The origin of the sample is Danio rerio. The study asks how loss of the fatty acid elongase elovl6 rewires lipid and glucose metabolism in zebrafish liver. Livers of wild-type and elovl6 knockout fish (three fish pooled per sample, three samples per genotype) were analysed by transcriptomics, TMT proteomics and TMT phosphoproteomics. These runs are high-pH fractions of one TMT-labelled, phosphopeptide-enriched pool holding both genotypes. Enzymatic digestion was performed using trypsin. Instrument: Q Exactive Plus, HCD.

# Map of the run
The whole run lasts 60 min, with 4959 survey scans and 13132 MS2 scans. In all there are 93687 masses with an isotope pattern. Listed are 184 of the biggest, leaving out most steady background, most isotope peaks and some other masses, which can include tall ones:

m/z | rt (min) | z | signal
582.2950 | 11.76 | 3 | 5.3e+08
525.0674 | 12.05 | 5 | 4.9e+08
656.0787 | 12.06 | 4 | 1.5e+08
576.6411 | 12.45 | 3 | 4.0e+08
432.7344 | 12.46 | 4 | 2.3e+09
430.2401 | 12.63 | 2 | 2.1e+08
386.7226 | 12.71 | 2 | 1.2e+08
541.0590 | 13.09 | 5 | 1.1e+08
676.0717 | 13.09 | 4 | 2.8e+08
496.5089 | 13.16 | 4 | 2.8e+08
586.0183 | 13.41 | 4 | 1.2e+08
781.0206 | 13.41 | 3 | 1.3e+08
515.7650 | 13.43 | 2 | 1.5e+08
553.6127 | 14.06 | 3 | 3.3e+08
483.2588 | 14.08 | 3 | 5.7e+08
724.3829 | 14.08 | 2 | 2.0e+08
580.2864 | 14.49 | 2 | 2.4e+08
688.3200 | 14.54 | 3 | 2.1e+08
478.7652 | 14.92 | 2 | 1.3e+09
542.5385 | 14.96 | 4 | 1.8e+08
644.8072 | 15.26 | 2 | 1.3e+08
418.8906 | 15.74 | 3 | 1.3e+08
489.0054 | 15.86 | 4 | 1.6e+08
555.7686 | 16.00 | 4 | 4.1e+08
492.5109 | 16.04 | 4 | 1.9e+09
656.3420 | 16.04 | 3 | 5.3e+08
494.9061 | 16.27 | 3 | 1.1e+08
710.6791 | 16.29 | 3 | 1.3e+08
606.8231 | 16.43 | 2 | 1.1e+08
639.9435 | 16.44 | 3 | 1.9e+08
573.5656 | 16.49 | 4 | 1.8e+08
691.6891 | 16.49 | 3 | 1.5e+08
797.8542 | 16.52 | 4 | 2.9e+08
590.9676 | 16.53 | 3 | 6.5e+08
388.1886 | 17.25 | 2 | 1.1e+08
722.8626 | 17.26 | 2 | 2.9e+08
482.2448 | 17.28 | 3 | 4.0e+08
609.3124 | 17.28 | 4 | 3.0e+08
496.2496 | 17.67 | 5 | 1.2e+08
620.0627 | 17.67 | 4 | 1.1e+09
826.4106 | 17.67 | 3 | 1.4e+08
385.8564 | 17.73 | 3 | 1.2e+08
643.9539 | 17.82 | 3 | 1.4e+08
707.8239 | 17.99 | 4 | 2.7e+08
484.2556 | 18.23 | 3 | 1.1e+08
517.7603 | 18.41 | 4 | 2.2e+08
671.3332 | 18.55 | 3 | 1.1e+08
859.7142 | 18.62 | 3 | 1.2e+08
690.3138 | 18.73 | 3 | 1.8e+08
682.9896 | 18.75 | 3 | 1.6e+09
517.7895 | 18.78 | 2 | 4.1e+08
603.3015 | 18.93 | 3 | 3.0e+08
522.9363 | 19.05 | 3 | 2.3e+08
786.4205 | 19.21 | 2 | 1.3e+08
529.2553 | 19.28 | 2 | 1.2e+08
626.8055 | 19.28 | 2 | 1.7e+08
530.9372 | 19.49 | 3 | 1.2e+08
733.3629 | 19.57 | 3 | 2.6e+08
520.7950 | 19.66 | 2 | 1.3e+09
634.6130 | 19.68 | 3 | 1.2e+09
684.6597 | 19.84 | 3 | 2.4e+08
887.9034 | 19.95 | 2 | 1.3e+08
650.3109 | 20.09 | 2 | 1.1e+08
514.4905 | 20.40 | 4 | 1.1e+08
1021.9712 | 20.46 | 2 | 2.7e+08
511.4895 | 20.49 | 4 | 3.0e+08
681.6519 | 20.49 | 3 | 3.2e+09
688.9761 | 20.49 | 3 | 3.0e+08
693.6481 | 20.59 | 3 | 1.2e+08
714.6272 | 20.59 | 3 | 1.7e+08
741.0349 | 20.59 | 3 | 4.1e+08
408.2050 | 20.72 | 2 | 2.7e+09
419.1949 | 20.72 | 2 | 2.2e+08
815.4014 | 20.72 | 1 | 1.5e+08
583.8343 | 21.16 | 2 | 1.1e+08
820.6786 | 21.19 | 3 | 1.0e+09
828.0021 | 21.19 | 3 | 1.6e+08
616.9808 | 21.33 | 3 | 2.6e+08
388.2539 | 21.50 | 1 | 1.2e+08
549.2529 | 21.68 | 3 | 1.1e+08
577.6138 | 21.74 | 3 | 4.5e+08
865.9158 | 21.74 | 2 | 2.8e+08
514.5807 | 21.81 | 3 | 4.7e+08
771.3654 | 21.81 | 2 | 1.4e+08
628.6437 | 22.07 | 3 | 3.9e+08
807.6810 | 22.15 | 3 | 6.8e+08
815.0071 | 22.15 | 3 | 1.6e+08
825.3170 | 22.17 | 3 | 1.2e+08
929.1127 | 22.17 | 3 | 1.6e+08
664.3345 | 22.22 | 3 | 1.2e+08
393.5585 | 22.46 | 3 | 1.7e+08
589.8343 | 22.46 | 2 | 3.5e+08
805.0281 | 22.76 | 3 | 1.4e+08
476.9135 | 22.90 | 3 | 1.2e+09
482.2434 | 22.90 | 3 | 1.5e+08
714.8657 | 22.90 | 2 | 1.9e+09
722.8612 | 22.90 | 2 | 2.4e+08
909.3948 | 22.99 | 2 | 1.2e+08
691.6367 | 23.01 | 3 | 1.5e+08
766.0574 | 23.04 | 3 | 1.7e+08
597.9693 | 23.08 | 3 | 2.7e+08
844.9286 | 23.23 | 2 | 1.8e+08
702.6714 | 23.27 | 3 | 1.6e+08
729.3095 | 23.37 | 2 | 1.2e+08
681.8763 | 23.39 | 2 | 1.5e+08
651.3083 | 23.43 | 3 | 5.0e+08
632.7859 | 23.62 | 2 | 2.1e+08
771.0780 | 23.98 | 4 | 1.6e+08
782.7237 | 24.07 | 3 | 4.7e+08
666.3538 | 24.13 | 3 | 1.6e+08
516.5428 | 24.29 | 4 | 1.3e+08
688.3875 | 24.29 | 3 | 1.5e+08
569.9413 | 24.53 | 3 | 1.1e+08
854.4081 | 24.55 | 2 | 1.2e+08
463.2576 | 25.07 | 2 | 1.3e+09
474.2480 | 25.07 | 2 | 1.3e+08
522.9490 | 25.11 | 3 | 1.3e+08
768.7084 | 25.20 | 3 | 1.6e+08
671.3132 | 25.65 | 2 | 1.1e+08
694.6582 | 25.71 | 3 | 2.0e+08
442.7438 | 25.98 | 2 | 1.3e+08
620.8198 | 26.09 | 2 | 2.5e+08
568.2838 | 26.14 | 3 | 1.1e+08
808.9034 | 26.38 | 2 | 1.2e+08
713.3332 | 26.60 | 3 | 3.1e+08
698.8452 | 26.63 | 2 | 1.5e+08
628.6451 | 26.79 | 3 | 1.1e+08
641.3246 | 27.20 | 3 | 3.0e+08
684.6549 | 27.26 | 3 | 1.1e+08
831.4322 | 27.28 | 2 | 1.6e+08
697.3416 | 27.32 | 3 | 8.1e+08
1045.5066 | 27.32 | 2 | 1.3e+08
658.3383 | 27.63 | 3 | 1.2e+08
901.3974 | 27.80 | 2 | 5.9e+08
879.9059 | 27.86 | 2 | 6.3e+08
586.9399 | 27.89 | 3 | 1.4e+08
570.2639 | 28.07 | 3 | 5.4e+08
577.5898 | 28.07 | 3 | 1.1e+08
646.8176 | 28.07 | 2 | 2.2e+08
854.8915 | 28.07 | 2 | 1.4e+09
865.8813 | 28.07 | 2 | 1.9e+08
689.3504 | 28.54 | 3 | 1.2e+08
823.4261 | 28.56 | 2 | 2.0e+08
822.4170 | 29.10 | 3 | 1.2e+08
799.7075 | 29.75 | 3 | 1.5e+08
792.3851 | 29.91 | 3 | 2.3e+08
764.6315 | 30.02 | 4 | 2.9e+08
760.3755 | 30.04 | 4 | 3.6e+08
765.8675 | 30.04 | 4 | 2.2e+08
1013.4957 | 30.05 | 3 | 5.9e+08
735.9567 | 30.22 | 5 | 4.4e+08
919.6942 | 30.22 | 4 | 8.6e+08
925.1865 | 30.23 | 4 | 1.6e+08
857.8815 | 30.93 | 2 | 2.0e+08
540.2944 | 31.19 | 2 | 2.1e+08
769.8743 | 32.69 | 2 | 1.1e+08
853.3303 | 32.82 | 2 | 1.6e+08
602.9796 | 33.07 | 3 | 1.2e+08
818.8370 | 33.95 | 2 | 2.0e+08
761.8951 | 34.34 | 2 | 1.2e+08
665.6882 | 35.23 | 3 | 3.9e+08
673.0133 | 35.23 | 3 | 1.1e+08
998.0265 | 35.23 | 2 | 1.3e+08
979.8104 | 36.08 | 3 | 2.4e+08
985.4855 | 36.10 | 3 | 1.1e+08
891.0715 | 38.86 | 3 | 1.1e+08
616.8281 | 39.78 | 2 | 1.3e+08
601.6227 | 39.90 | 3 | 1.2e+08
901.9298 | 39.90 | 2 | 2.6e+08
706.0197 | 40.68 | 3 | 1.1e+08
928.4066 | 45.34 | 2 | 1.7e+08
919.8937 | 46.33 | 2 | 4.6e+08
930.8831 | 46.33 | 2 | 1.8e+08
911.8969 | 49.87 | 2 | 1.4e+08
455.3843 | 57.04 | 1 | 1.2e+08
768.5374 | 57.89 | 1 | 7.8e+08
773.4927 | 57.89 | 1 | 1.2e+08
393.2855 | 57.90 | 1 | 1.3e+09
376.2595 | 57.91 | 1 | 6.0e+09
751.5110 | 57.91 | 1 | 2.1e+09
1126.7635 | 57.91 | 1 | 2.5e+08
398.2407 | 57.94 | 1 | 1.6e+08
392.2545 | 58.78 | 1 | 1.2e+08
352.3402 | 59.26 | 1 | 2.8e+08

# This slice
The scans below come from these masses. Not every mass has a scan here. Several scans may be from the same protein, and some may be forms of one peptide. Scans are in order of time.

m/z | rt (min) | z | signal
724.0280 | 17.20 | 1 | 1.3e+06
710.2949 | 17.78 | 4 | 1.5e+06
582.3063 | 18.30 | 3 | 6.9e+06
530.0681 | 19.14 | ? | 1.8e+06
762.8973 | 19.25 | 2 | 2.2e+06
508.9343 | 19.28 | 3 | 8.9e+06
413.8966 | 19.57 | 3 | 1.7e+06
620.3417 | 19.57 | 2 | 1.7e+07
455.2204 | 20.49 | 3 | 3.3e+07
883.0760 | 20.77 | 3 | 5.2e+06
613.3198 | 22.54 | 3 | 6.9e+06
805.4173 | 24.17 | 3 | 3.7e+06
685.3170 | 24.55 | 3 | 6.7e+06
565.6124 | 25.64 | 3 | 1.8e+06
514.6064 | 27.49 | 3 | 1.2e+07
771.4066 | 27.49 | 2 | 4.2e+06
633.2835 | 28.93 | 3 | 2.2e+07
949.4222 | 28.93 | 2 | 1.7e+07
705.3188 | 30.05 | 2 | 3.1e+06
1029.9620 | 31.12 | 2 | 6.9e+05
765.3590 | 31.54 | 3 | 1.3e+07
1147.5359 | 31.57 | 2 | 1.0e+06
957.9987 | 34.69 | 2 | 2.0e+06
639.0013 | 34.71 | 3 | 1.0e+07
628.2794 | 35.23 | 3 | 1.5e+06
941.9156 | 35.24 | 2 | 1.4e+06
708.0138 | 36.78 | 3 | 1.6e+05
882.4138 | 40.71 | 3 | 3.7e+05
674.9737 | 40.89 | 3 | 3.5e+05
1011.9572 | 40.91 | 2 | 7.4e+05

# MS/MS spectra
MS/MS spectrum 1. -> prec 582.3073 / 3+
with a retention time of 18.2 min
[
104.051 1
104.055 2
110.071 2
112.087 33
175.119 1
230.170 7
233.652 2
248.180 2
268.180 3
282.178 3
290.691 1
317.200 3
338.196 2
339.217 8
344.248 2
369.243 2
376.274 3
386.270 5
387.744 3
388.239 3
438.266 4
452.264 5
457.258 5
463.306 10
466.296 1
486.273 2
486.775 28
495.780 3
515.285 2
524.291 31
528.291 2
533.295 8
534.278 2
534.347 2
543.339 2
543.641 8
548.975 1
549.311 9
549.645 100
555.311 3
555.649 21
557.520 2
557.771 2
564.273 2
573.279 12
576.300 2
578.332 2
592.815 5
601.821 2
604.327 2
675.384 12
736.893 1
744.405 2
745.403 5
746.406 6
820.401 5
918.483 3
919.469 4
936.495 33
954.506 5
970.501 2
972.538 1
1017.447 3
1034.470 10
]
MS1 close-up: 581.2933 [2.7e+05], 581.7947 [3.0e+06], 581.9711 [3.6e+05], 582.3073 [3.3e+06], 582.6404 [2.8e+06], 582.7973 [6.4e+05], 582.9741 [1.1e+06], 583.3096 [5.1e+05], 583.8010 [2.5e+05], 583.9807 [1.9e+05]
Plausible peptides:
1) [+229.1629]-RPPPPES[+79.9663]PDSK[+229.1629]: confident, 99%
Fragment ions: 112.087 imm R-NH3 | 230.170 intact tag | 233.652 b2-NH3++ | 282.178 b3-NH3++ | 290.691 b3++ | 338.196 y4++ | 339.217 b4++ | 376.274 y1+ | 386.270 b1+ | 387.744 b5++ | 452.264 b6++ | 463.306 y2+ | 466.296 b2-NH3+ | 486.775 b7-H3PO4++ | 534.278 y8-H3PO4++ | 549.645 precursor-H3PO4+++ | 576.300 precursor-H2O+++ | 578.332 y3+ | 592.815 b9-H3PO4++ | 675.384 y4+ | 744.405 y5-H3PO4+ | 970.501 y7-H3PO4+ | 972.538 b7-H3PO4+

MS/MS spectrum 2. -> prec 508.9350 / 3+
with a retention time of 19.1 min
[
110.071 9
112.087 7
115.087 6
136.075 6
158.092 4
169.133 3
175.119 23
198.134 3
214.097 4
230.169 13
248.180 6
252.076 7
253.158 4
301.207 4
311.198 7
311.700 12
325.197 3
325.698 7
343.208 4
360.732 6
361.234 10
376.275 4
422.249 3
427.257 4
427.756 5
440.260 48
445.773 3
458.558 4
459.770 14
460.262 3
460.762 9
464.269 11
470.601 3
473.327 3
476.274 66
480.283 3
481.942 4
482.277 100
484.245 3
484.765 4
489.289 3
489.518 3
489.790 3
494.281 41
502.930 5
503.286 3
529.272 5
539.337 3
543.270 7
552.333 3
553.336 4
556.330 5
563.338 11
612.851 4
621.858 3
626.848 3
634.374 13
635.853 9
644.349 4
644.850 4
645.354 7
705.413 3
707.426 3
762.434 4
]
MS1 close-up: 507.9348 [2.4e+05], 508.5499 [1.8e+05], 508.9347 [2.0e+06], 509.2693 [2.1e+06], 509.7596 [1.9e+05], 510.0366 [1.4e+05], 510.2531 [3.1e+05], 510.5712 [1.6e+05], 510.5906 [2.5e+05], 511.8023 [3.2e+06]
Plausible peptides:
1) [+229.1629]-AYVAAGRS[+79.9663]PPAR: confident, 99%
Fragment ions: 112.087 imm R-NH3 | 136.075 imm Y | 158.092 y1-NH3+ | 175.119 y1+ | 230.169 intact tag | 301.207 b1+ | 325.197 y3-H2O+ | 343.208 y3+ | 422.249 y4-H2O+ | 440.260 y4+ | 459.770 b7++ | 464.269 b2+ | 476.274 precursor-H3PO4+++ | 482.277 y10-H3PO4++ | 494.281 b8-H3PO4++ | 502.930 precursor-H2O+++ | 543.270 b8++ | 563.338 b3+ | 626.848 b11-H3PO4++ | 634.374 b4+ | 705.413 b5+ | 762.434 b6+

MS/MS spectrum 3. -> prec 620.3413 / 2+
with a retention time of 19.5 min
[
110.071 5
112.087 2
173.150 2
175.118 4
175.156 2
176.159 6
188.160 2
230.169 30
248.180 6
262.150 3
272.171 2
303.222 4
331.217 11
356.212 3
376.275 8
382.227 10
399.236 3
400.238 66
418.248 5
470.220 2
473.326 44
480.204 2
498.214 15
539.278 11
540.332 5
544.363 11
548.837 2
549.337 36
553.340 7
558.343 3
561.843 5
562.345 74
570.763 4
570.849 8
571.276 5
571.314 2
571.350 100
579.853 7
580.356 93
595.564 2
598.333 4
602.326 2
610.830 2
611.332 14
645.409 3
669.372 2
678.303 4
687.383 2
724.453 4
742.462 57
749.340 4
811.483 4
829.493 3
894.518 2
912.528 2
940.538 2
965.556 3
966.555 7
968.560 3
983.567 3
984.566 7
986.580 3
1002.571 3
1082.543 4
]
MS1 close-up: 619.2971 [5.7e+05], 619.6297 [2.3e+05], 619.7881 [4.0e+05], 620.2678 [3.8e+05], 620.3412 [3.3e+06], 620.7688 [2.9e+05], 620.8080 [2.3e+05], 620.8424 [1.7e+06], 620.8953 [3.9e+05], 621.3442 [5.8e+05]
Plausible peptides:
1) [+229.1629]-TS[+79.9663]PTAPK[+229.1629]: confident, 98%
Fragment ions: 230.169 intact tag | 303.222 a1+ | 331.217 b1+ | 376.275 y1+ | 400.238 b2-H3PO4+ | 470.220 a2+ | 473.326 y2+ | 480.204 b2-H2O+ | 498.214 b2+ | 544.363 y3+ | 571.350 precursor-H3PO4++ | 598.333 b4-H3PO4+ | 611.332 precursor-H2O++ | 645.409 y4+ | 669.372 b5-H3PO4+ | 678.303 b4-H2O+ | 724.453 y5-H2O+ | 742.462 y5+ | 749.340 b5-H2O+ | 811.483 y6-H3PO4+

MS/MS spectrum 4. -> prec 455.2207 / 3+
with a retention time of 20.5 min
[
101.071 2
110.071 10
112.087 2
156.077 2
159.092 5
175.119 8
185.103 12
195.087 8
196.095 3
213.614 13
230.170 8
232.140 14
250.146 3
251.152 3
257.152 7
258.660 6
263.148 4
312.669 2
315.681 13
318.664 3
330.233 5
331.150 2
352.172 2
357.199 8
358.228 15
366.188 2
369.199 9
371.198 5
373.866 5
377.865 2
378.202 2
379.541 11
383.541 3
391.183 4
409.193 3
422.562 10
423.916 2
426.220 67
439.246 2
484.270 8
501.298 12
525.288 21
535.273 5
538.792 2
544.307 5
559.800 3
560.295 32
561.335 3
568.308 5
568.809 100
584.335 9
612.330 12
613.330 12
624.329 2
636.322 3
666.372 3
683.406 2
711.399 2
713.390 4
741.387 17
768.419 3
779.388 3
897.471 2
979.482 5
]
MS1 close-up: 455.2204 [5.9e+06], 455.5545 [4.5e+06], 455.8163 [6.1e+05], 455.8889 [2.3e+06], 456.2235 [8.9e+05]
Plausible peptides:
1) [+229.1629]-QWS[+79.9663]QVGHGR: confident, 99%
Fragment ions: 101.071 imm Q | 110.071 imm H | 112.087 imm R-NH3 | 159.092 imm W | 175.119 y1+ | 185.103 y3++ | 195.087 internal-GH | 213.614 y4++ | 230.170 intact tag | 232.140 y2+ | 263.148 y5++ | 318.664 y6-NH3++ | 330.233 a1+ | 352.172 y3-NH3+ | 358.228 b1+ | 369.199 y3+ | 409.193 y4-NH3+ | 422.562 precursor-H3PO4+++ | 426.220 y4+ | 525.288 y5+ | 544.307 b2+ | 613.330 b3-H3PO4+ | 636.322 y6-NH3+ | 741.387 b4-H3PO4+ | 897.471 b6-H3PO4+

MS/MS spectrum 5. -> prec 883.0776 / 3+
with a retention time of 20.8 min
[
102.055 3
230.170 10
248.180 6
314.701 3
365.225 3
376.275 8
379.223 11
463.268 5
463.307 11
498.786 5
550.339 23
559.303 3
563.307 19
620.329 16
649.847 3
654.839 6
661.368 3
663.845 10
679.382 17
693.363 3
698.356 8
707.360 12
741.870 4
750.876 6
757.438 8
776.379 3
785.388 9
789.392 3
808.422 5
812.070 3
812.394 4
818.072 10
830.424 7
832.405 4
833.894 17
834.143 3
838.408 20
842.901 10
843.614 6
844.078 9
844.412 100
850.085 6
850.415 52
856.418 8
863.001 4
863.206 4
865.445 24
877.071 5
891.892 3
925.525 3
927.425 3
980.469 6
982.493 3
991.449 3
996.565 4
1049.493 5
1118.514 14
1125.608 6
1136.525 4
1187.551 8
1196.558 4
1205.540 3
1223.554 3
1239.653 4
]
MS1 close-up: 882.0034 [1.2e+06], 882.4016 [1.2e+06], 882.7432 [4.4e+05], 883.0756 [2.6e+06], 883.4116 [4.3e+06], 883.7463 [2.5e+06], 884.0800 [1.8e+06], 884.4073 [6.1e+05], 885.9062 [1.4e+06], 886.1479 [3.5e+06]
Plausible peptides:
1) [+229.1629]-IREEPAAENSSSS[+79.9663]DGEESSK[+229.1629]: leaning, 65%
2) [+229.1629]-IREEPAAENSSS[+79.9663]SDGEESSK[+229.1629]: doubtful, 15%
3) [+229.1629]-IREEPAAENSS[+79.9663]SSDGEESSK[+229.1629]: doubtful, 10%
Too few site-determining ions to place the modification firmly.
Fragment ions for the first candidate: 102.055 imm E | 230.170 intact tag | 314.701 b3++ | 376.275 y1+ | 379.223 b4++ | 463.268 b6++ | 463.307 y2+ | 498.786 b7++ | 550.339 y3+ | 563.307 b8++ | 620.329 b9++ | 654.839 b10-H2O++ | 661.368 y4-H2O+ | 663.845 b10++ | 679.382 y4+ | 698.356 b11-H2O++ | 707.360 b11++ | 741.870 b12-H2O++ | 750.876 b12++ | 757.438 b4+ | 785.388 b13-H3PO4++ | 808.422 y5+ | 842.901 b14-H3PO4++ | 850.415 precursor-H3PO4+++ | 865.445 y6+ | 877.071 precursor-H2O+++ | 891.892 b14++ | 925.525 b6+ | 980.469 y7+ | 996.565 b7+ | 1049.493 y8-H3PO4+ | 1125.608 b8+ | 1136.525 y9-H3PO4+ | 1223.554 y10-H3PO4+ | 1239.653 b9+

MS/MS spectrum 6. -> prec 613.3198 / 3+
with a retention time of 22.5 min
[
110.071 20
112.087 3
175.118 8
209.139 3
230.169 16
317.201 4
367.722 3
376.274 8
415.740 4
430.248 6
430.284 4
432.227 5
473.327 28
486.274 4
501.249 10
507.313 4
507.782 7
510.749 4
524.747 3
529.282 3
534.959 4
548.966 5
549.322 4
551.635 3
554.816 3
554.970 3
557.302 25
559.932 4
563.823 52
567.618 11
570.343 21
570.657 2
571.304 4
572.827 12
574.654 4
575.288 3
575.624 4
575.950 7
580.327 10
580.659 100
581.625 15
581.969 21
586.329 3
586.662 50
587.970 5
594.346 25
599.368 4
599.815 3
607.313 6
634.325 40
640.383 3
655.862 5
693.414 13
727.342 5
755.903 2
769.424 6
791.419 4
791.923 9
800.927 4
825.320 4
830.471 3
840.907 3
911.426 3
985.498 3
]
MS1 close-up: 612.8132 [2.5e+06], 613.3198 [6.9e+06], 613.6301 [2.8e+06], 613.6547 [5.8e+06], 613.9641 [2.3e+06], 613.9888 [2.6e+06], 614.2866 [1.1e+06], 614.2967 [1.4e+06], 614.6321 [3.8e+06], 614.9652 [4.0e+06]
Plausible peptides:
1) [+229.1629]-AEPLESERGS[+79.9663]PK[+229.1629]: confident, 99%
Fragment ions: 112.087 imm R-NH3 | 230.169 intact tag | 376.274 y1+ | 430.248 b2+ | 473.327 y2+ | 486.274 y7-H3PO4++ | 571.304 b8++ | 580.659 precursor-H3PO4+++ | 599.368 y4-H3PO4+ | 599.815 b9++ | 607.313 precursor-H2O+++ | 634.325 b10-H3PO4++ | 640.383 b4+ | 655.862 y10-H3PO4++ | 769.424 b5+ | 985.498 b7+

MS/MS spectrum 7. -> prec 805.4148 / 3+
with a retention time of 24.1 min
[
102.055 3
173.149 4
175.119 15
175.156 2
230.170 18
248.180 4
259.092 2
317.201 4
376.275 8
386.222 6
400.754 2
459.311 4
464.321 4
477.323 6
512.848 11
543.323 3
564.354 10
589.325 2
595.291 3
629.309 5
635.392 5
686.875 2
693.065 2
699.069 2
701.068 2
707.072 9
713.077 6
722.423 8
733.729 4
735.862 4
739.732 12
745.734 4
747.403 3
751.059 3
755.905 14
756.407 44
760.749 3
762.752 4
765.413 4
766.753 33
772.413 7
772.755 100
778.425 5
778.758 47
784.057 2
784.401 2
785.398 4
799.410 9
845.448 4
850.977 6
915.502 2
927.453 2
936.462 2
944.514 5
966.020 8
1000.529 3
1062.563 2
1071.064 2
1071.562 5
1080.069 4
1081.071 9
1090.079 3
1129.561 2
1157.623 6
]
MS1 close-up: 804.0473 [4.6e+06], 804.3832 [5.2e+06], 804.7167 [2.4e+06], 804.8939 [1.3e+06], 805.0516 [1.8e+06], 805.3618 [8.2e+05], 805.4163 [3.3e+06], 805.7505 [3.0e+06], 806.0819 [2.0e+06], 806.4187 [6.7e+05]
Plausible peptides:
1) [+229.1629]-SS[+79.9663]TEGK[+229.1629]EGGVVSSQPTAVR: fairly confident, 95%
Fragment ions: 102.055 imm E | 175.119 y1+ | 230.170 intact tag | 317.201 b1+ | 386.222 b2-H3PO4+ | 543.323 y5+ | 629.309 b7++ | 686.875 b10-H3PO4++ | 735.862 b10++ | 772.755 precursor-H3PO4+++ | 785.398 b11++ | 799.410 precursor-H2O+++ | 845.448 y8+ | 850.977 y15++ | 915.502 y16++ | 927.453 b14-H2O++ | 936.462 b14++ | 944.514 y9+ | 966.020 y17++ | 1000.529 y18-H3PO4++ | 1157.623 y12+

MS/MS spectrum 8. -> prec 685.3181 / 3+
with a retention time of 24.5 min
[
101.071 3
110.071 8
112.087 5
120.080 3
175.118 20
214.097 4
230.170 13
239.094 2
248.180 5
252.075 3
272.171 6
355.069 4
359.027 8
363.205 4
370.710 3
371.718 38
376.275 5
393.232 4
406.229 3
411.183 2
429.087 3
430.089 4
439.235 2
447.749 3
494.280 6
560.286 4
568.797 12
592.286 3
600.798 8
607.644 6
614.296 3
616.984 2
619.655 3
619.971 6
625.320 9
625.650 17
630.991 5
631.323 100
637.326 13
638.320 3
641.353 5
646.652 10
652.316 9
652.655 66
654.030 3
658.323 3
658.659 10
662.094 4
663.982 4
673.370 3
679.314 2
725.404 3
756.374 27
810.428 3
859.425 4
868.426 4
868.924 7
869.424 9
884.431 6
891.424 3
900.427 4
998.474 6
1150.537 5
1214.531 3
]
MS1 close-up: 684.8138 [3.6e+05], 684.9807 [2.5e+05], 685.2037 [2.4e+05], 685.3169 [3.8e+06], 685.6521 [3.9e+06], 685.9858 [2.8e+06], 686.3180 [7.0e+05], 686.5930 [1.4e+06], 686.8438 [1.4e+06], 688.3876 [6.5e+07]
Plausible peptides:
1) [+229.1629]-YTFDQNM[+15.9949]S[+79.9663]PNTVRR: confident, 99%
Fragment ions: 101.071 imm Q | 112.087 imm R-NH3 | 120.080 imm F | 175.118 y1+ | 230.170 intact tag | 363.205 y6-NH3++ | 371.718 y6++ | 393.232 b1+ | 406.229 y7-H3PO4++ | 494.280 b2+ | 600.798 y10-H3PO4++ | 641.353 b3+ | 652.655 precursor-H3PO4+++ | 663.982 precursor-CH4SO+++ | 679.314 precursor-H2O+++ | 725.404 y6-NH3+ | 756.374 b4+ | 884.431 b5+ | 891.424 y7-H2O+ | 998.474 b6+ | 1214.531 b8-H3PO4+

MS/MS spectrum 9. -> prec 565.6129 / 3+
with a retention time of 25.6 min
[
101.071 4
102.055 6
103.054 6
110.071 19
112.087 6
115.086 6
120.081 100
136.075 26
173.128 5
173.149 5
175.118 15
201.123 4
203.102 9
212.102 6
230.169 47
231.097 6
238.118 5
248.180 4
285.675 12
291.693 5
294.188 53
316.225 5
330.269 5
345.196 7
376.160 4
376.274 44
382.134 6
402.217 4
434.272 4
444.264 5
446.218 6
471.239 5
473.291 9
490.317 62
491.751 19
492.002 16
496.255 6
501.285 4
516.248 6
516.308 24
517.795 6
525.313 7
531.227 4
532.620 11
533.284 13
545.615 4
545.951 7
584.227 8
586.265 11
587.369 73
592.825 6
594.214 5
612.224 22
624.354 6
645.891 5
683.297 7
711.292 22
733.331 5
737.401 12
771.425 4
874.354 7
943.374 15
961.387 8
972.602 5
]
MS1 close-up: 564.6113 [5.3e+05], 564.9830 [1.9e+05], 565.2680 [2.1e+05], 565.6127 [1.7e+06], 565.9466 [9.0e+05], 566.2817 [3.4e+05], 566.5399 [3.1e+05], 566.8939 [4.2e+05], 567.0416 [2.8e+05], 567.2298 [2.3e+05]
Plausible peptides:
1) TEEDHVYSFPNK[+229.1629]: confident, 99%
Fragment ions: 102.055 imm E | 110.071 imm H | 120.081 imm F | 136.075 imm Y | 203.102 a2+ | 212.102 internal-PN | 230.169 intact tag | 231.097 b2+ | 285.675 y3-NH3++ | 294.188 y3++ | 376.274 y1+ | 382.134 internal-EDH | 473.291 y2-NH3+ | 490.317 y2+ | 584.227 a5+ | 587.369 y3+ | 594.214 b5-H2O+ | 612.224 b5+ | 683.297 a6+ | 711.292 b6+ | 874.354 b7+ | 943.374 b8-H2O+ | 961.387 b8+

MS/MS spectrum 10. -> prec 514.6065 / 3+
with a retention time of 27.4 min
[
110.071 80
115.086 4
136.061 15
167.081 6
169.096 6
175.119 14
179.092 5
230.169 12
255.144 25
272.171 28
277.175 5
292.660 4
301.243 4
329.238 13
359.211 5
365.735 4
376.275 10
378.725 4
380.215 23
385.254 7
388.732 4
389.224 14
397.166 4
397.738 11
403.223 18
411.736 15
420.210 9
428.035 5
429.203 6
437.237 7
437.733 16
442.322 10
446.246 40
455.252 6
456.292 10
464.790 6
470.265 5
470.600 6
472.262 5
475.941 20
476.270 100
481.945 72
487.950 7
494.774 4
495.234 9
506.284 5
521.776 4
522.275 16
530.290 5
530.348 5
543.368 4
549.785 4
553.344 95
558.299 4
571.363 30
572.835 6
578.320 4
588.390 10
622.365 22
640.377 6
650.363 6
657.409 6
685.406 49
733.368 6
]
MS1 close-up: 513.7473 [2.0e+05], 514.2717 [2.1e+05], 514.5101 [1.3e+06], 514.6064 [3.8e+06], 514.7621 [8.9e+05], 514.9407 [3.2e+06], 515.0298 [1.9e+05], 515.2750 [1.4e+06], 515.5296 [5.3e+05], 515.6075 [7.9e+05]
Plausible peptides:
1) [+229.1629]-VLENHS[+79.9663]PAIPR: confident, 99%
Fragment ions: 110.071 imm H | 169.096 internal-PA | 175.119 y1+ | 230.169 intact tag | 255.144 y2-NH3+ | 272.171 y2+ | 277.175 y5++ | 301.243 a1+ | 329.238 b1+ | 380.215 y7-H3PO4++ | 385.254 y3+ | 403.223 b5-NH3++ | 411.736 b5++ | 429.203 y7++ | 437.237 y8-H3PO4++ | 442.322 b2+ | 446.246 b6-H3PO4++ | 456.292 y4+ | 481.945 precursor-H3PO4+++ | 494.774 b7-H3PO4++ | 495.234 b6++ | 530.290 b8-H3PO4++ | 543.368 a3+ | 553.344 y5+ | 558.299 y10-H3PO4++ | 571.363 b3+ | 622.365 y6-H3PO4+ | 657.409 a4+ | 685.406 b4+

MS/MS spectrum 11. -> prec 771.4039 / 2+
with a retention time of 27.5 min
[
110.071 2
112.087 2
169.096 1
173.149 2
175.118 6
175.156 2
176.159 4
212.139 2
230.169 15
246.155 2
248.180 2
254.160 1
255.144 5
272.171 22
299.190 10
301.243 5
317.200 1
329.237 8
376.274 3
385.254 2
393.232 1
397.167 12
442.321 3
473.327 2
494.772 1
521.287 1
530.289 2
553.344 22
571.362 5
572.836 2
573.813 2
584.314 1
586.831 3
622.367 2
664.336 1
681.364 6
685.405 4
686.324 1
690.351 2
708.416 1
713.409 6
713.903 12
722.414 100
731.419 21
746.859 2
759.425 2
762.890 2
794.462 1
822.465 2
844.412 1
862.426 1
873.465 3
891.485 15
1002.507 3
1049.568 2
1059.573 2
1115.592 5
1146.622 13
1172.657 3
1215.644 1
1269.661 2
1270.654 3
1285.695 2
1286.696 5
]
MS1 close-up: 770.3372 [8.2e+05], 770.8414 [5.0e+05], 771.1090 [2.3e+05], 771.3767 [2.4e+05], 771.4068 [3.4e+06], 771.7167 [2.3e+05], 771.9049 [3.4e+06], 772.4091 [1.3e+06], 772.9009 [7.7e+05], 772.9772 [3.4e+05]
The same neutral mass as scan 10, in a different charge state and at about the same time. Shared peaks include scan 10's b1+, b2+, b3+, b4+, y1+, y2+, y3+ and y5+.
Plausible peptides:
1) [+229.1629]-VLENHS[+79.9663]PAIPR: confident, 99%
Fragment ions: 110.071 imm H | 112.087 imm R-NH3 | 169.096 internal-PA | 175.118 y1+ | 230.169 intact tag | 254.160 y2-H2O+ | 255.144 y2-NH3+ | 272.171 y2+ | 301.243 a1+ | 329.237 b1+ | 385.254 y3+ | 442.321 b2+ | 494.772 b7-H3PO4++ | 530.289 b8-H3PO4++ | 553.344 y5+ | 571.362 b3+ | 586.831 b9-H3PO4++ | 622.367 y6-H3PO4+ | 685.405 b4+ | 722.414 precursor-H3PO4++ | 759.425 y7-H3PO4+ | 762.890 precursor-NH3++ | 822.465 b5+ | 873.465 y8-H3PO4+ | 891.485 b6-H3PO4+ | 1002.507 y9-H3PO4+ | 1059.573 b8-H3PO4+ | 1115.592 y10-H3PO4+ | 1172.657 b9-H3PO4+

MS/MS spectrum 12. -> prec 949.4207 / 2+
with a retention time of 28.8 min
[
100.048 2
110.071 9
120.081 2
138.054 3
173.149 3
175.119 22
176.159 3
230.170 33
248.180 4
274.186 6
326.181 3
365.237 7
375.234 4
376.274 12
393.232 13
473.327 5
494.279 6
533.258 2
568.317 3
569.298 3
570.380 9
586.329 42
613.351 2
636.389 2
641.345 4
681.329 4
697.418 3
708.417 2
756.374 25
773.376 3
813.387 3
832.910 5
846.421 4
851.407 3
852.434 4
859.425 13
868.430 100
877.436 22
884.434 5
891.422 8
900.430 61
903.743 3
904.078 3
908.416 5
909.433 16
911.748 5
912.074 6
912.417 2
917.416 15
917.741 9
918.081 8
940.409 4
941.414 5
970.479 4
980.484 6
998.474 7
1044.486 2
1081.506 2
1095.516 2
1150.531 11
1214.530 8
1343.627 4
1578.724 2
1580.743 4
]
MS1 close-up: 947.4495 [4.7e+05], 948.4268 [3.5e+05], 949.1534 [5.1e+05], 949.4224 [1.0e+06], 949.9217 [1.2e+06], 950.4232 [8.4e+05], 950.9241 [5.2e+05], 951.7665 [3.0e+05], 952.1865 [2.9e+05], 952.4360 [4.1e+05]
Relative to scan 8, this peptide measures about 156.11 Da lighter. Recurring here: scan 8's b1+, b2+, b3+, b4+, b5+, b6+ and y1+.
Plausible peptides:
1) [+229.1629]-YTFDQNM[+15.9949]S[+79.9663]PNTVR: confident, 99%
Fragment ions: 120.081 imm F | 175.119 y1+ | 230.170 intact tag | 274.186 y2+ | 365.237 a1+ | 375.234 y3+ | 393.232 b1+ | 494.279 b2+ | 568.317 y5-H2O+ | 569.298 y5-NH3+ | 586.329 y5+ | 613.351 a3+ | 641.345 b3+ | 756.374 b4+ | 884.434 b5+ | 900.430 precursor-H3PO4++ | 917.416 precursor-CH4SO++ | 940.409 precursor-H2O++ | 970.479 a6+ | 998.474 b6+ | 1044.486 y9-H3PO4+ | 1081.506 b7-CH4SO+ | 1214.530 b8-H3PO4+

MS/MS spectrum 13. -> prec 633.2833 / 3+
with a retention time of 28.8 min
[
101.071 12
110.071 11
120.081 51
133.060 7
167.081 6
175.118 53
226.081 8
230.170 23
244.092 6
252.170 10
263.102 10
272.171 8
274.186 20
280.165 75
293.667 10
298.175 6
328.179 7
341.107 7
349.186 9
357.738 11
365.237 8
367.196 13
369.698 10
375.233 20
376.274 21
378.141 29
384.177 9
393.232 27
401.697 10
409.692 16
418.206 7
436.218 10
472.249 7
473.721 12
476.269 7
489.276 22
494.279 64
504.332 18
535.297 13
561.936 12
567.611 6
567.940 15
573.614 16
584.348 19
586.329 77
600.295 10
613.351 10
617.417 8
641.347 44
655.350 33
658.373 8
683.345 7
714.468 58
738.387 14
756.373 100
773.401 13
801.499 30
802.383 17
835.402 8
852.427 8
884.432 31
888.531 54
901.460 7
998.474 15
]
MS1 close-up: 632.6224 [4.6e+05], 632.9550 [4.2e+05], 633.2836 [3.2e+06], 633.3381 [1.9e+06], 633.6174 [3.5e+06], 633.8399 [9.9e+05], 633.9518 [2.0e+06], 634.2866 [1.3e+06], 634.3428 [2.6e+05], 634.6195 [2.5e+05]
The same neutral mass as scan 12, at another charge and at about the same time. Recurring here: scan 12's b3+, b4+, b5+, b6+, y1+, y2+, y3+ and y5+.
Plausible peptides:
1) [+229.1629]-YTFDQNM[+15.9949]S[+79.9663]PNTVR: confident, 99%
Fragment ions: 101.071 imm Q | 120.081 imm F | 175.118 y1+ | 230.170 intact tag | 244.092 internal-DQ | 263.102 internal-FD | 274.186 y2+ | 293.667 y5++ | 328.179 y6-H3PO4++ | 365.237 a1+ | 375.233 y3+ | 393.232 b1+ | 401.697 y7-H3PO4++ | 472.249 y4-NH3+ | 476.269 b2-H2O+ | 489.276 y4+ | 494.279 b2+ | 586.329 y5+ | 613.351 a3+ | 641.347 b3+ | 655.350 y6-H3PO4+ | 756.373 b4+ | 802.383 y7-H3PO4+ | 884.432 b5+ | 998.474 b6+

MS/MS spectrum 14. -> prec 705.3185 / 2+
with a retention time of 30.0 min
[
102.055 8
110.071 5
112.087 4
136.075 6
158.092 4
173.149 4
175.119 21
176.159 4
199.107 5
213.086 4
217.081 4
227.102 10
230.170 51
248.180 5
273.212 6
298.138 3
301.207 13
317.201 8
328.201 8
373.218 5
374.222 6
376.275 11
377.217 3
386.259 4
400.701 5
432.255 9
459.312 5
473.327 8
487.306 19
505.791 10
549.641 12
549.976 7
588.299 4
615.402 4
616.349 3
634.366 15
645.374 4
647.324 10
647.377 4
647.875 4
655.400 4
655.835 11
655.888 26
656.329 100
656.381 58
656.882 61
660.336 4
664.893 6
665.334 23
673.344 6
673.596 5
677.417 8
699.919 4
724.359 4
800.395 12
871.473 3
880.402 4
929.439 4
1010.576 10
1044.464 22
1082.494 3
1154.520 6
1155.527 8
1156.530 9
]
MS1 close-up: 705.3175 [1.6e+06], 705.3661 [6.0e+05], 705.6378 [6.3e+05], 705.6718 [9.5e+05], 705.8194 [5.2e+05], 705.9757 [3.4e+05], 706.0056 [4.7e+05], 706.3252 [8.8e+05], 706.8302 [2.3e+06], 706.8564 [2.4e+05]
Plausible peptides:
1) [+229.1629]-SAMS[+79.9663]YESLGR: fairly confident, 90%
Fragment ions: 102.055 imm E | 112.087 imm R-NH3 | 136.075 imm Y | 158.092 y1-NH3+ | 175.119 y1+ | 230.170 intact tag | 317.201 b1+ | 328.201 y3-NH3+ | 432.255 y4+ | 588.299 b4-H3PO4+ | 656.329 precursor-H3PO4++ | 724.359 y6+ | 880.402 b6-H3PO4+

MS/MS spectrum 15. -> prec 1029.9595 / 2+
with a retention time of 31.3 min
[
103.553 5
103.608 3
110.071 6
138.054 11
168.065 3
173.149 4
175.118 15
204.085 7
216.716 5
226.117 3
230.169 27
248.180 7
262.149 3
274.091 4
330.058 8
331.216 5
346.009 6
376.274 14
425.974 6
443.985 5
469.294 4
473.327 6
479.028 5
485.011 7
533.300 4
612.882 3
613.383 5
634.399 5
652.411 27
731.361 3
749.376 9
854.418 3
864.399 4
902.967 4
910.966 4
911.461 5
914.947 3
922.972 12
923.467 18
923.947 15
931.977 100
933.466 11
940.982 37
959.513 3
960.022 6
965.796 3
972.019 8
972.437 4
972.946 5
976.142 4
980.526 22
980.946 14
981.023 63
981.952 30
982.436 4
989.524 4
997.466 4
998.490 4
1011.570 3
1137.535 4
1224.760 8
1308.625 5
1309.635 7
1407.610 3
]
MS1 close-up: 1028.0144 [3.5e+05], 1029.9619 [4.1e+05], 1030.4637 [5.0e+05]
Plausible peptides:
1) [+229.1629]-LGS[+79.9663]FSARS[+79.9663]DSEATVSR: tentative, 55%
2) [+229.1629]-LGSFS[+79.9663]ARS[+79.9663]DSEATVSR: doubtful, 20%
3) [+229.1629]-LGS[+79.9663]FS[+79.9663]ARSDSEATVSR: doubtful, 15%
Too few site-determining ions to place the modification firmly.
Fragment ions for the first candidate: 175.118 y1+ | 230.169 intact tag | 262.149 y2+ | 469.294 b3-H3PO4+ | 533.300 y5+ | 731.361 y7-H2O+ | 749.376 y7+ | 864.399 y8+

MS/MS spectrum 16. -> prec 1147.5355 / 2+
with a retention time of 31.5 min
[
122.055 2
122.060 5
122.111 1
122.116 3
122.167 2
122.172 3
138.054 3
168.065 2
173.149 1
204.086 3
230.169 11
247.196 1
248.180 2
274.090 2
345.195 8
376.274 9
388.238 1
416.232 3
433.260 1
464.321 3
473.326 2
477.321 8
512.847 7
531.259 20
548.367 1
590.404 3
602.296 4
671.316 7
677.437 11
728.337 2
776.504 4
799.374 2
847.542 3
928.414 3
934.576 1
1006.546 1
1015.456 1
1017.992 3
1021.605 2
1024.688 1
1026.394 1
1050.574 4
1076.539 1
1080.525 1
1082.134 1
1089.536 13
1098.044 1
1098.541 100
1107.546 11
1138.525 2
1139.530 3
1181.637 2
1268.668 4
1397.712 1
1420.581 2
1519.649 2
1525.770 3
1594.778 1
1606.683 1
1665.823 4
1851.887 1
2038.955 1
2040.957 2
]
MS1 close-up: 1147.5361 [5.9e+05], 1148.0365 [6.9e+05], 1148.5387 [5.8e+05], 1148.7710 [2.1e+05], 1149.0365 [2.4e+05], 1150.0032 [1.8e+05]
Plausible peptides:
1) [+229.1629]-DADAS[+79.9663]GAESC[+57.0215]SSAVSLTK[+229.1629]: confident, 99%
Fragment ions: 230.169 intact tag | 345.195 b1+ | 376.274 y1+ | 388.238 a2+ | 416.232 b2+ | 477.321 y2+ | 531.259 b3+ | 590.404 y3+ | 602.296 b4+ | 671.316 b5-H3PO4+ | 677.437 y4+ | 728.337 b6-H3PO4+ | 776.504 y5+ | 799.374 b7-H3PO4+ | 847.542 y6+ | 928.414 b8-H3PO4+ | 934.576 y7+ | 1015.456 b9-H3PO4+ | 1021.605 y8+ | 1026.394 b8+ | 1098.541 precursor-H3PO4++ | 1138.525 precursor-H2O++ | 1181.637 y9+ | 1268.668 y10+ | 1397.712 y11+ | 1420.581 b13-H3PO4+ | 1519.649 b14-H3PO4+ | 1525.770 y13+ | 1594.778 y14-H3PO4+ | 1606.683 b15-H3PO4+ | 1665.823 y15-H3PO4+ | 1851.887 y17-H3PO4+

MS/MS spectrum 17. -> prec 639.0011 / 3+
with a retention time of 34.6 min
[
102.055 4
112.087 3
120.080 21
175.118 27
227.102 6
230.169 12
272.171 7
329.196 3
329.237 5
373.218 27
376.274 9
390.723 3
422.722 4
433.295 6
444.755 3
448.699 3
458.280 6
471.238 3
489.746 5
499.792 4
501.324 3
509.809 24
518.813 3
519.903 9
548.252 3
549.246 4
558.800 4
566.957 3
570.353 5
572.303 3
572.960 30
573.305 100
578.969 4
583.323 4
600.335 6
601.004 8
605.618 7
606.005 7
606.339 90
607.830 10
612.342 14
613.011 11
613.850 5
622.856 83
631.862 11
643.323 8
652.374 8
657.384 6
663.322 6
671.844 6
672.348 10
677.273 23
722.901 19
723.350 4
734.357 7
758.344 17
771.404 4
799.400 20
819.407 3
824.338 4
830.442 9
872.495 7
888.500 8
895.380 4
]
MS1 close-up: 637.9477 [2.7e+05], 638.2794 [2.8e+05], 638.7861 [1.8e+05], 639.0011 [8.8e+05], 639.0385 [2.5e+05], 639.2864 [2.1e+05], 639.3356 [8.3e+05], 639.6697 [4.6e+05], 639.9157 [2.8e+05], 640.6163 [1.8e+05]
Plausible peptides:
1) [+229.1629]-VEDPEIPRPLS[+79.9663]PTR: confident, 99%
Fragment ions: 102.055 imm E | 112.087 imm R-NH3 | 175.118 y1+ | 227.102 internal-PE | 230.169 intact tag | 329.237 b1+ | 373.218 y3+ | 458.280 b2+ | 509.809 y9-H3PO4++ | 558.800 y9++ | 573.305 b3+ | 583.323 b8++ | 606.339 precursor-H3PO4+++ | 652.374 y6-H3PO4+ | 671.844 y11++ | 672.348 y11++ M+1 | 722.901 b11-H3PO4++ | 771.404 a5+ | 799.400 b5+

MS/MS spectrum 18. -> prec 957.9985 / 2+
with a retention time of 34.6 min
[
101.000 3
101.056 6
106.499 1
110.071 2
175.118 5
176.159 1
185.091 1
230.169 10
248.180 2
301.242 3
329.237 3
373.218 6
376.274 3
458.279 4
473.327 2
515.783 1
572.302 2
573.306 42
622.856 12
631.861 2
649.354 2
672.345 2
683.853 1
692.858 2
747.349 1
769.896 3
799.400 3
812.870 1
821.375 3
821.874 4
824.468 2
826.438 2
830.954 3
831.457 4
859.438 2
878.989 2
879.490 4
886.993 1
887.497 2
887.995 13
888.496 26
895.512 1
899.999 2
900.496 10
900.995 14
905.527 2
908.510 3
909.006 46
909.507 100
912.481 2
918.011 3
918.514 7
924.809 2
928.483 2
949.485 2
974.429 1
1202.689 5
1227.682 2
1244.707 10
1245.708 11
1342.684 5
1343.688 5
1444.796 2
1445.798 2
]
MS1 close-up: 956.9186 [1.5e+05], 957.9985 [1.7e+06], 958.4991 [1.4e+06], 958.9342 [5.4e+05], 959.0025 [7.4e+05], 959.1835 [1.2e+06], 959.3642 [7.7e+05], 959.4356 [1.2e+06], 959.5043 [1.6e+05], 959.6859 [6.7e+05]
Same neutral mass as scan 17, at another charge and at about the same time. The peaks in common include that scan's b1+, b2+, b3+, b5+, y1+ and y3+.
Plausible peptides:
1) [+229.1629]-VEDPEIPRPLS[+79.9663]PTR: confident, 98%
Fragment ions: 175.118 y1+ | 230.169 intact tag | 301.242 a1+ | 329.237 b1+ | 373.218 y3+ | 458.279 b2+ | 573.306 b3+ | 799.400 b5+ | 905.527 y8-H3PO4+ | 909.006 precursor-H3PO4++ | 909.507 precursor-H3PO4++ M+1 | 912.481 b6+ | 949.485 precursor-NH3++ | 1342.684 y11+ | 1343.688 y11+ M+1 | 1444.796 b11-H3PO4+ | 1445.798 b11-H3PO4+ M+1

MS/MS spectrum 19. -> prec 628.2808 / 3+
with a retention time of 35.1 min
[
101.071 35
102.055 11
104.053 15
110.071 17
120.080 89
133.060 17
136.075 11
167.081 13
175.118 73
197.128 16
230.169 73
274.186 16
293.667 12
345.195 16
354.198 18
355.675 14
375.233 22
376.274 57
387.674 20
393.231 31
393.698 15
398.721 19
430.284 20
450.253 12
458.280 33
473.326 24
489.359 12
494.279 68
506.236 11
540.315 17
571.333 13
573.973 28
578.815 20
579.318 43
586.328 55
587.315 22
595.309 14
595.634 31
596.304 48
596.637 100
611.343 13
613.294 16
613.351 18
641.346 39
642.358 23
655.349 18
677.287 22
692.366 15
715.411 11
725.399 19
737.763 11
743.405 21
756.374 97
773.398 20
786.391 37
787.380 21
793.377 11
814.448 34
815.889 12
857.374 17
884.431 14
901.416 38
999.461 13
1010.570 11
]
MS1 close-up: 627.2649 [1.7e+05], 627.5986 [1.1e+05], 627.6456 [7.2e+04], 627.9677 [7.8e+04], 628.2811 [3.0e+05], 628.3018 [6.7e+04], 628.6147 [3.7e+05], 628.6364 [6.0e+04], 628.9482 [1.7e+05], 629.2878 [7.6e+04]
Relative to scan 12, the neutral mass is about 15.01 Da lighter. Shared peaks include scan 12's b2+, b3+, b4+, b5+, y1+, y2+, y3+ and y5+.
Plausible peptides:
1) [+229.1629]-YTFDQN[+0.9840]MS[+79.9663]PNTVR: fairly confident, 90%
Fragment ions: 101.071 imm Q | 104.053 imm M | 120.080 imm F | 136.075 imm Y | 175.118 y1+ | 230.169 intact tag | 274.186 y2+ | 293.667 y5++ | 375.233 y3+ | 393.231 b1+ | 393.698 y7-H3PO4++ | 494.279 b2+ | 586.328 y5+ | 613.351 a3+ | 641.346 b3+ | 655.349 y6-H3PO4+ | 756.374 b4+ | 786.391 y7-H3PO4+ | 884.431 b5+ | 901.416 y8-H3PO4+ | 999.461 b6+

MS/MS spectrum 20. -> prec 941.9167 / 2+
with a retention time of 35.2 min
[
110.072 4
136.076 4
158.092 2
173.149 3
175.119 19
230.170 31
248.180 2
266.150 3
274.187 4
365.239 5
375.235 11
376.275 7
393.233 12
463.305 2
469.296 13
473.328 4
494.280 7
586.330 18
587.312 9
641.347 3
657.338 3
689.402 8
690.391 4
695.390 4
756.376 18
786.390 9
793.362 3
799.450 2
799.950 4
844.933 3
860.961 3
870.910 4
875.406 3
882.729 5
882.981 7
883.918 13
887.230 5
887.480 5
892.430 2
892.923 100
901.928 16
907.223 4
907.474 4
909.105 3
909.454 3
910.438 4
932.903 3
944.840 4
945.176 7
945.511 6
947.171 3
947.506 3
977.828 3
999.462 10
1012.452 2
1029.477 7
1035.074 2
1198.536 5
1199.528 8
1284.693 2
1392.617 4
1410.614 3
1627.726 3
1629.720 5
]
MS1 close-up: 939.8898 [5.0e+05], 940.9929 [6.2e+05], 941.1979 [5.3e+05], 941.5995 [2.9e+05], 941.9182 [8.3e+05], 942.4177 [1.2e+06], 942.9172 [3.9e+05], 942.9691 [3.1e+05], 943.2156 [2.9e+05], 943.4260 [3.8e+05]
The same neutral mass as scan 19, at another charge and at about the same time. Recurring here: scan 19's b2+, b3+, b4+, b6+, y1+, y2+, y3+ and y5+.
Plausible peptides:
1) [+229.1629]-YTFDQN[+0.9840]MS[+79.9663]PNTVR: leaning, 75%
2) [+229.1629]-YTFDQ[+0.9840]NMS[+79.9663]PNTVR: doubtful, 15%
Fragment ions for the first candidate: 136.076 imm Y | 158.092 y1-NH3+ | 175.119 y1+ | 230.170 intact tag | 274.187 y2+ | 365.239 a1+ | 375.235 y3+ | 393.233 b1+ | 494.280 b2+ | 586.330 y5+ | 641.347 b3+ | 756.376 b4+ | 786.390 y7-H3PO4+ | 892.923 precursor-H3PO4++ | 932.903 precursor-H2O++ | 999.462 b6+ | 1029.477 y9-H3PO4+ | 1199.528 b8-H3PO4+ | 1392.617 y12-H3PO4+ | 1410.614 b10-H3PO4+

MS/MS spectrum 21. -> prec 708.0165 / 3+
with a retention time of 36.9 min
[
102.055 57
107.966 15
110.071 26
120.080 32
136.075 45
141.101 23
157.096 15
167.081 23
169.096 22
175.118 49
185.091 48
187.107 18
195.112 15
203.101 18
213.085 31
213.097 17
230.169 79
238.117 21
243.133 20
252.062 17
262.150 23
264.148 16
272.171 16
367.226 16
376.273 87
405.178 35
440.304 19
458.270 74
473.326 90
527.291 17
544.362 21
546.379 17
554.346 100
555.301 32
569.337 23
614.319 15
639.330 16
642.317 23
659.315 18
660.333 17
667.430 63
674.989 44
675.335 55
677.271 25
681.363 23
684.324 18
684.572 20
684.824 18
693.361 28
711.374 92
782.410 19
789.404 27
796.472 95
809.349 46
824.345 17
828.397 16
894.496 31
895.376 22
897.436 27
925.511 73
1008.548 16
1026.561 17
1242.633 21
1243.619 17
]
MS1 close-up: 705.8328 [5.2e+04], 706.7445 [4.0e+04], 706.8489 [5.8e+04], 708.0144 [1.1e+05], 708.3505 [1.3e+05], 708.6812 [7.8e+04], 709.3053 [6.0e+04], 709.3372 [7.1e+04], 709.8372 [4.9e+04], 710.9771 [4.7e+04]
Plausible peptides:
1) [+229.1629]-PLNLEETTDAPSS[+79.9663]PVSR: confident, 98%
Fragment ions: 102.055 imm E | 175.118 y1+ | 230.169 intact tag | 262.150 y2+ | 264.148 y5-H3PO4++ | 405.178 y7++ | 440.304 b2+ | 458.270 y4+ | 527.291 y5-H3PO4+ | 554.346 b3+ | 614.319 y6-H3PO4+ | 667.430 b4+ | 711.374 y7-H3PO4+ | 782.410 y8-H3PO4+ | 796.472 b5+ | 809.349 y7+ | 897.436 y9-H3PO4+ | 925.511 b6+ | 1008.548 b7-H2O+ | 1026.561 b7+ | 1242.633 b9+

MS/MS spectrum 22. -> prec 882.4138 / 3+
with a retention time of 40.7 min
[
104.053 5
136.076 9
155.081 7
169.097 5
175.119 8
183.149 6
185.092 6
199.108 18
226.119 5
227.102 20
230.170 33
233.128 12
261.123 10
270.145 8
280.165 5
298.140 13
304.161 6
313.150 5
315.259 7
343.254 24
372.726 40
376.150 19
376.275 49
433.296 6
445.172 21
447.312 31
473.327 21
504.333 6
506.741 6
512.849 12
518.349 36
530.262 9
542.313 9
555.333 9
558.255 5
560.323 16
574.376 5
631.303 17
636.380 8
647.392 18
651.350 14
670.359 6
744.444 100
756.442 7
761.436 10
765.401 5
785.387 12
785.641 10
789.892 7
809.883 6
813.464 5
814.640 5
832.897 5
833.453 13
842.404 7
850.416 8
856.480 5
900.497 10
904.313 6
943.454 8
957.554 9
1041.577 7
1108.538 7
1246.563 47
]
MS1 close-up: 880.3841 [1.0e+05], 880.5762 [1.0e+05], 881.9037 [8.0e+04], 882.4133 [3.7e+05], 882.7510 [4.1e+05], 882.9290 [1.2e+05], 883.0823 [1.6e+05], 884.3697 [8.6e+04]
Plausible peptides:
1) [+229.1629]-IPDDDGTSTDPYDS[+79.9663]LPEAAK[+229.1629]: fairly confident, 95%
Fragment ions: 136.076 imm Y | 199.108 internal-PE-CO | 227.102 internal-PE | 230.170 intact tag | 233.128 internal-PY-CO | 261.123 internal-PY | 298.140 internal-PEA | 315.259 a1+ | 343.254 b1+ | 372.726 y5++ | 376.150 internal-DPY | 376.275 y1+ | 447.312 y2+ | 518.349 y3+ | 555.333 b3+ | 647.392 y4+ | 651.350 y10-H3PO4++ | 670.359 b4+ | 744.444 y5+ | 785.387 b5+ | 842.404 b6+ | 943.454 b7+ | 1041.577 y8-H3PO4+ | 1246.563 b10+

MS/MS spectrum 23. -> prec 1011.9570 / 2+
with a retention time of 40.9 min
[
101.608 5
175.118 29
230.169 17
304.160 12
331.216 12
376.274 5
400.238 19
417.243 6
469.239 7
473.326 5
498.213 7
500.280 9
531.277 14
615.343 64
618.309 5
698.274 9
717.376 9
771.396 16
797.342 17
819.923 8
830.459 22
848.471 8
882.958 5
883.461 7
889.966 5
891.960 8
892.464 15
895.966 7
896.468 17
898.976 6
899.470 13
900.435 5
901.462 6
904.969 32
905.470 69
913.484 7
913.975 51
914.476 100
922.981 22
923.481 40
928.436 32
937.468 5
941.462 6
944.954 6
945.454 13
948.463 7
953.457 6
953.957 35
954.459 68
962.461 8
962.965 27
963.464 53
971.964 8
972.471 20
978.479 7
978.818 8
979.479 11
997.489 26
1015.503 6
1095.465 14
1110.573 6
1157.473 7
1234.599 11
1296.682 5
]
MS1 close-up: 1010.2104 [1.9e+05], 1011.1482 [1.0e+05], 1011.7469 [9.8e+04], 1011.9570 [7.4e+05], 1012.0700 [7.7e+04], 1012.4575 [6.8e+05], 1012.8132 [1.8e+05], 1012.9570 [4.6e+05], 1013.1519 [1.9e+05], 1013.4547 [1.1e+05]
Plausible peptides:
1) [+229.1629]-TS[+79.9663]MSVIPESS[+79.9663]PTLER: fairly confident, 85%
2) [+229.1629]-TS[+79.9663]MSVIPES[+79.9663]SPTLER: doubtful, 10%
Too few site-determining ions to place the modification firmly.
Fragment ions for the first candidate: 175.118 y1+ | 230.169 intact tag | 304.160 y2+ | 331.216 b1+ | 400.238 b2-H3PO4+ | 417.243 y3+ | 498.213 b2+ | 500.280 y4-H2O+ | 531.277 b3-H3PO4+ | 615.343 y5+ | 618.309 b4-H3PO4+ | 698.274 b4-H2O+ | 717.376 b5-H3PO4+ | 771.396 y7-H3PO4+ | 797.342 b5-H2O+ | 830.459 b6-H3PO4+ | 900.435 y8-H3PO4+ | 928.436 b6+ | 962.965 precursor-H3PO4++ | 963.464 precursor-H3PO4++ M+1 | 997.489 y9-H3PO4+ | 1095.465 y9+ | 1110.573 y10-H3PO4+ | 1296.682 y12-H3PO4+

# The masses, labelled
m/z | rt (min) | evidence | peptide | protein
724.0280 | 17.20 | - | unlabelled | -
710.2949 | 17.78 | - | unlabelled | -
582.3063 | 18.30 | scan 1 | [+229.1629]-RPPPPES[+79.9663]PDSK[+229.1629] | klf12b
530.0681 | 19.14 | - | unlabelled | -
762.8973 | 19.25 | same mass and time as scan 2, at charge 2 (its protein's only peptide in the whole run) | [+229.1629]-AYVAAGRS[+79.9663]PPAR | nfatc2b (rests on one peptide)
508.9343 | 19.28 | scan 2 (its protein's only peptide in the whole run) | [+229.1629]-AYVAAGRS[+79.9663]PPAR | nfatc2b (rests on one peptide)
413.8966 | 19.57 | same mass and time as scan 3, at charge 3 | [+229.1629]-TS[+79.9663]PTAPK[+229.1629] | cep170aa
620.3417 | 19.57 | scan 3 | [+229.1629]-TS[+79.9663]PTAPK[+229.1629] | cep170aa
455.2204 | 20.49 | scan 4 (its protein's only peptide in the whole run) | [+229.1629]-QWS[+79.9663]QVGHGR | si:ch211-152p11.4 (rests on one peptide)
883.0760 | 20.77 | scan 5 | [+229.1629]-IREEPAAENSSSS[+79.9663]DGEESSK[+229.1629] (site uncertain) | ppp1r13l
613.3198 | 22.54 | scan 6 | [+229.1629]-AEPLESERGS[+79.9663]PK[+229.1629] | klf12b
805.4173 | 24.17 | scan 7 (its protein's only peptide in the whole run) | [+229.1629]-SS[+79.9663]TEGK[+229.1629]EGGVVSSQPTAVR | snap23.1 (rests on one peptide)
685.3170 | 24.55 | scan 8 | [+229.1629]-YTFDQNM[+15.9949]S[+79.9663]PNTVRR | ppp1r13l
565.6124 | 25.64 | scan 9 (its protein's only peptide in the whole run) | TEEDHVYSFPNK[+229.1629] | pxnb (rests on one peptide)
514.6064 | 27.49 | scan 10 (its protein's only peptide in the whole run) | [+229.1629]-VLENHS[+79.9663]PAIPR | ank1a (rests on one peptide)
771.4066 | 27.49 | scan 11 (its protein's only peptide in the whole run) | [+229.1629]-VLENHS[+79.9663]PAIPR | ank1a (rests on one peptide)
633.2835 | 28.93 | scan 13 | [+229.1629]-YTFDQNM[+15.9949]S[+79.9663]PNTVR | ppp1r13l
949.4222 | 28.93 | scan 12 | [+229.1629]-YTFDQNM[+15.9949]S[+79.9663]PNTVR | ppp1r13l
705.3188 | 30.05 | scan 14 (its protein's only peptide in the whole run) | [+229.1629]-SAMS[+79.9663]YESLGR | stard9 (rests on one peptide)
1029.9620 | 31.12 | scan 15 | [+229.1629]-LGS[+79.9663]FSARS[+79.9663]DSEATVSR (site uncertain) | cep170aa
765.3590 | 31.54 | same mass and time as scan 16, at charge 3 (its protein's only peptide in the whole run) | [+229.1629]-DADAS[+79.9663]GAESC[+57.0215]SSAVSLTK[+229.1629] | dnttip2 (rests on one peptide)
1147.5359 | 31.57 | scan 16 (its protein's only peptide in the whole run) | [+229.1629]-DADAS[+79.9663]GAESC[+57.0215]SSAVSLTK[+229.1629] | dnttip2 (rests on one peptide)
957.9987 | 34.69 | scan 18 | [+229.1629]-VEDPEIPRPLS[+79.9663]PTR | ppp1r13l
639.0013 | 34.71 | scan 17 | [+229.1629]-VEDPEIPRPLS[+79.9663]PTR | ppp1r13l
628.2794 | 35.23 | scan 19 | [+229.1629]-YTFDQN[+0.9840]MS[+79.9663]PNTVR | ppp1r13l
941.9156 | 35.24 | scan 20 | [+229.1629]-YTFDQN[+0.9840]MS[+79.9663]PNTVR (uncertain) | ppp1r13l
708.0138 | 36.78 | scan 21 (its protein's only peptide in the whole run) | [+229.1629]-PLNLEETTDAPSS[+79.9663]PVSR | dnttip2 (rests on one peptide)
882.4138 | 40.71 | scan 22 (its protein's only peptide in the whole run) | [+229.1629]-IPDDDGTSTDPYDS[+79.9663]LPEAAK[+229.1629] | ptdss1b (rests on one peptide)
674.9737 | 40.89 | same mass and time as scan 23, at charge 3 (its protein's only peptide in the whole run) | [+229.1629]-TS[+79.9663]MSVIPESS[+79.9663]PTLER (site uncertain) | baiap2l1a (rests on one peptide)
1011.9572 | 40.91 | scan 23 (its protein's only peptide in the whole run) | [+229.1629]-TS[+79.9663]MSVIPESS[+79.9663]PTLER (site uncertain) | baiap2l1a (rests on one peptide)

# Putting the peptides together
- Scans 1 and 6: 2 peptides of Krueppel-like factor 12b isoform X1 (klf12b, A0AC58GCU6). These scans cover residues 85-96 and 318-328 of its 418 residues.
- Scans 3 and 15: 2 peptides of Centrosomal protein of 170 kDa isoform X1 (cep170aa, A0AC58H4C3). These scans cover residues 1055-1070 and 1442-1448 of its 1505 residues.
- Scans 5, 8, 12, 13, 17, 18, 19 and 20: 4 peptides of Protein phosphatase 1, regulatory subunit 13-like (ppp1r13l, Q1L9A3). These scans cover residues 142-155, 449-462 and 529-548 of its 789 residues.
- Scans 16 and 21: 2 peptides of Deoxynucleotidyltransferase terminal-interacting protein 2 (dnttip2, A0A8N7UZA2). These scans cover residues 162-179 and 236-252 of its 941 residues.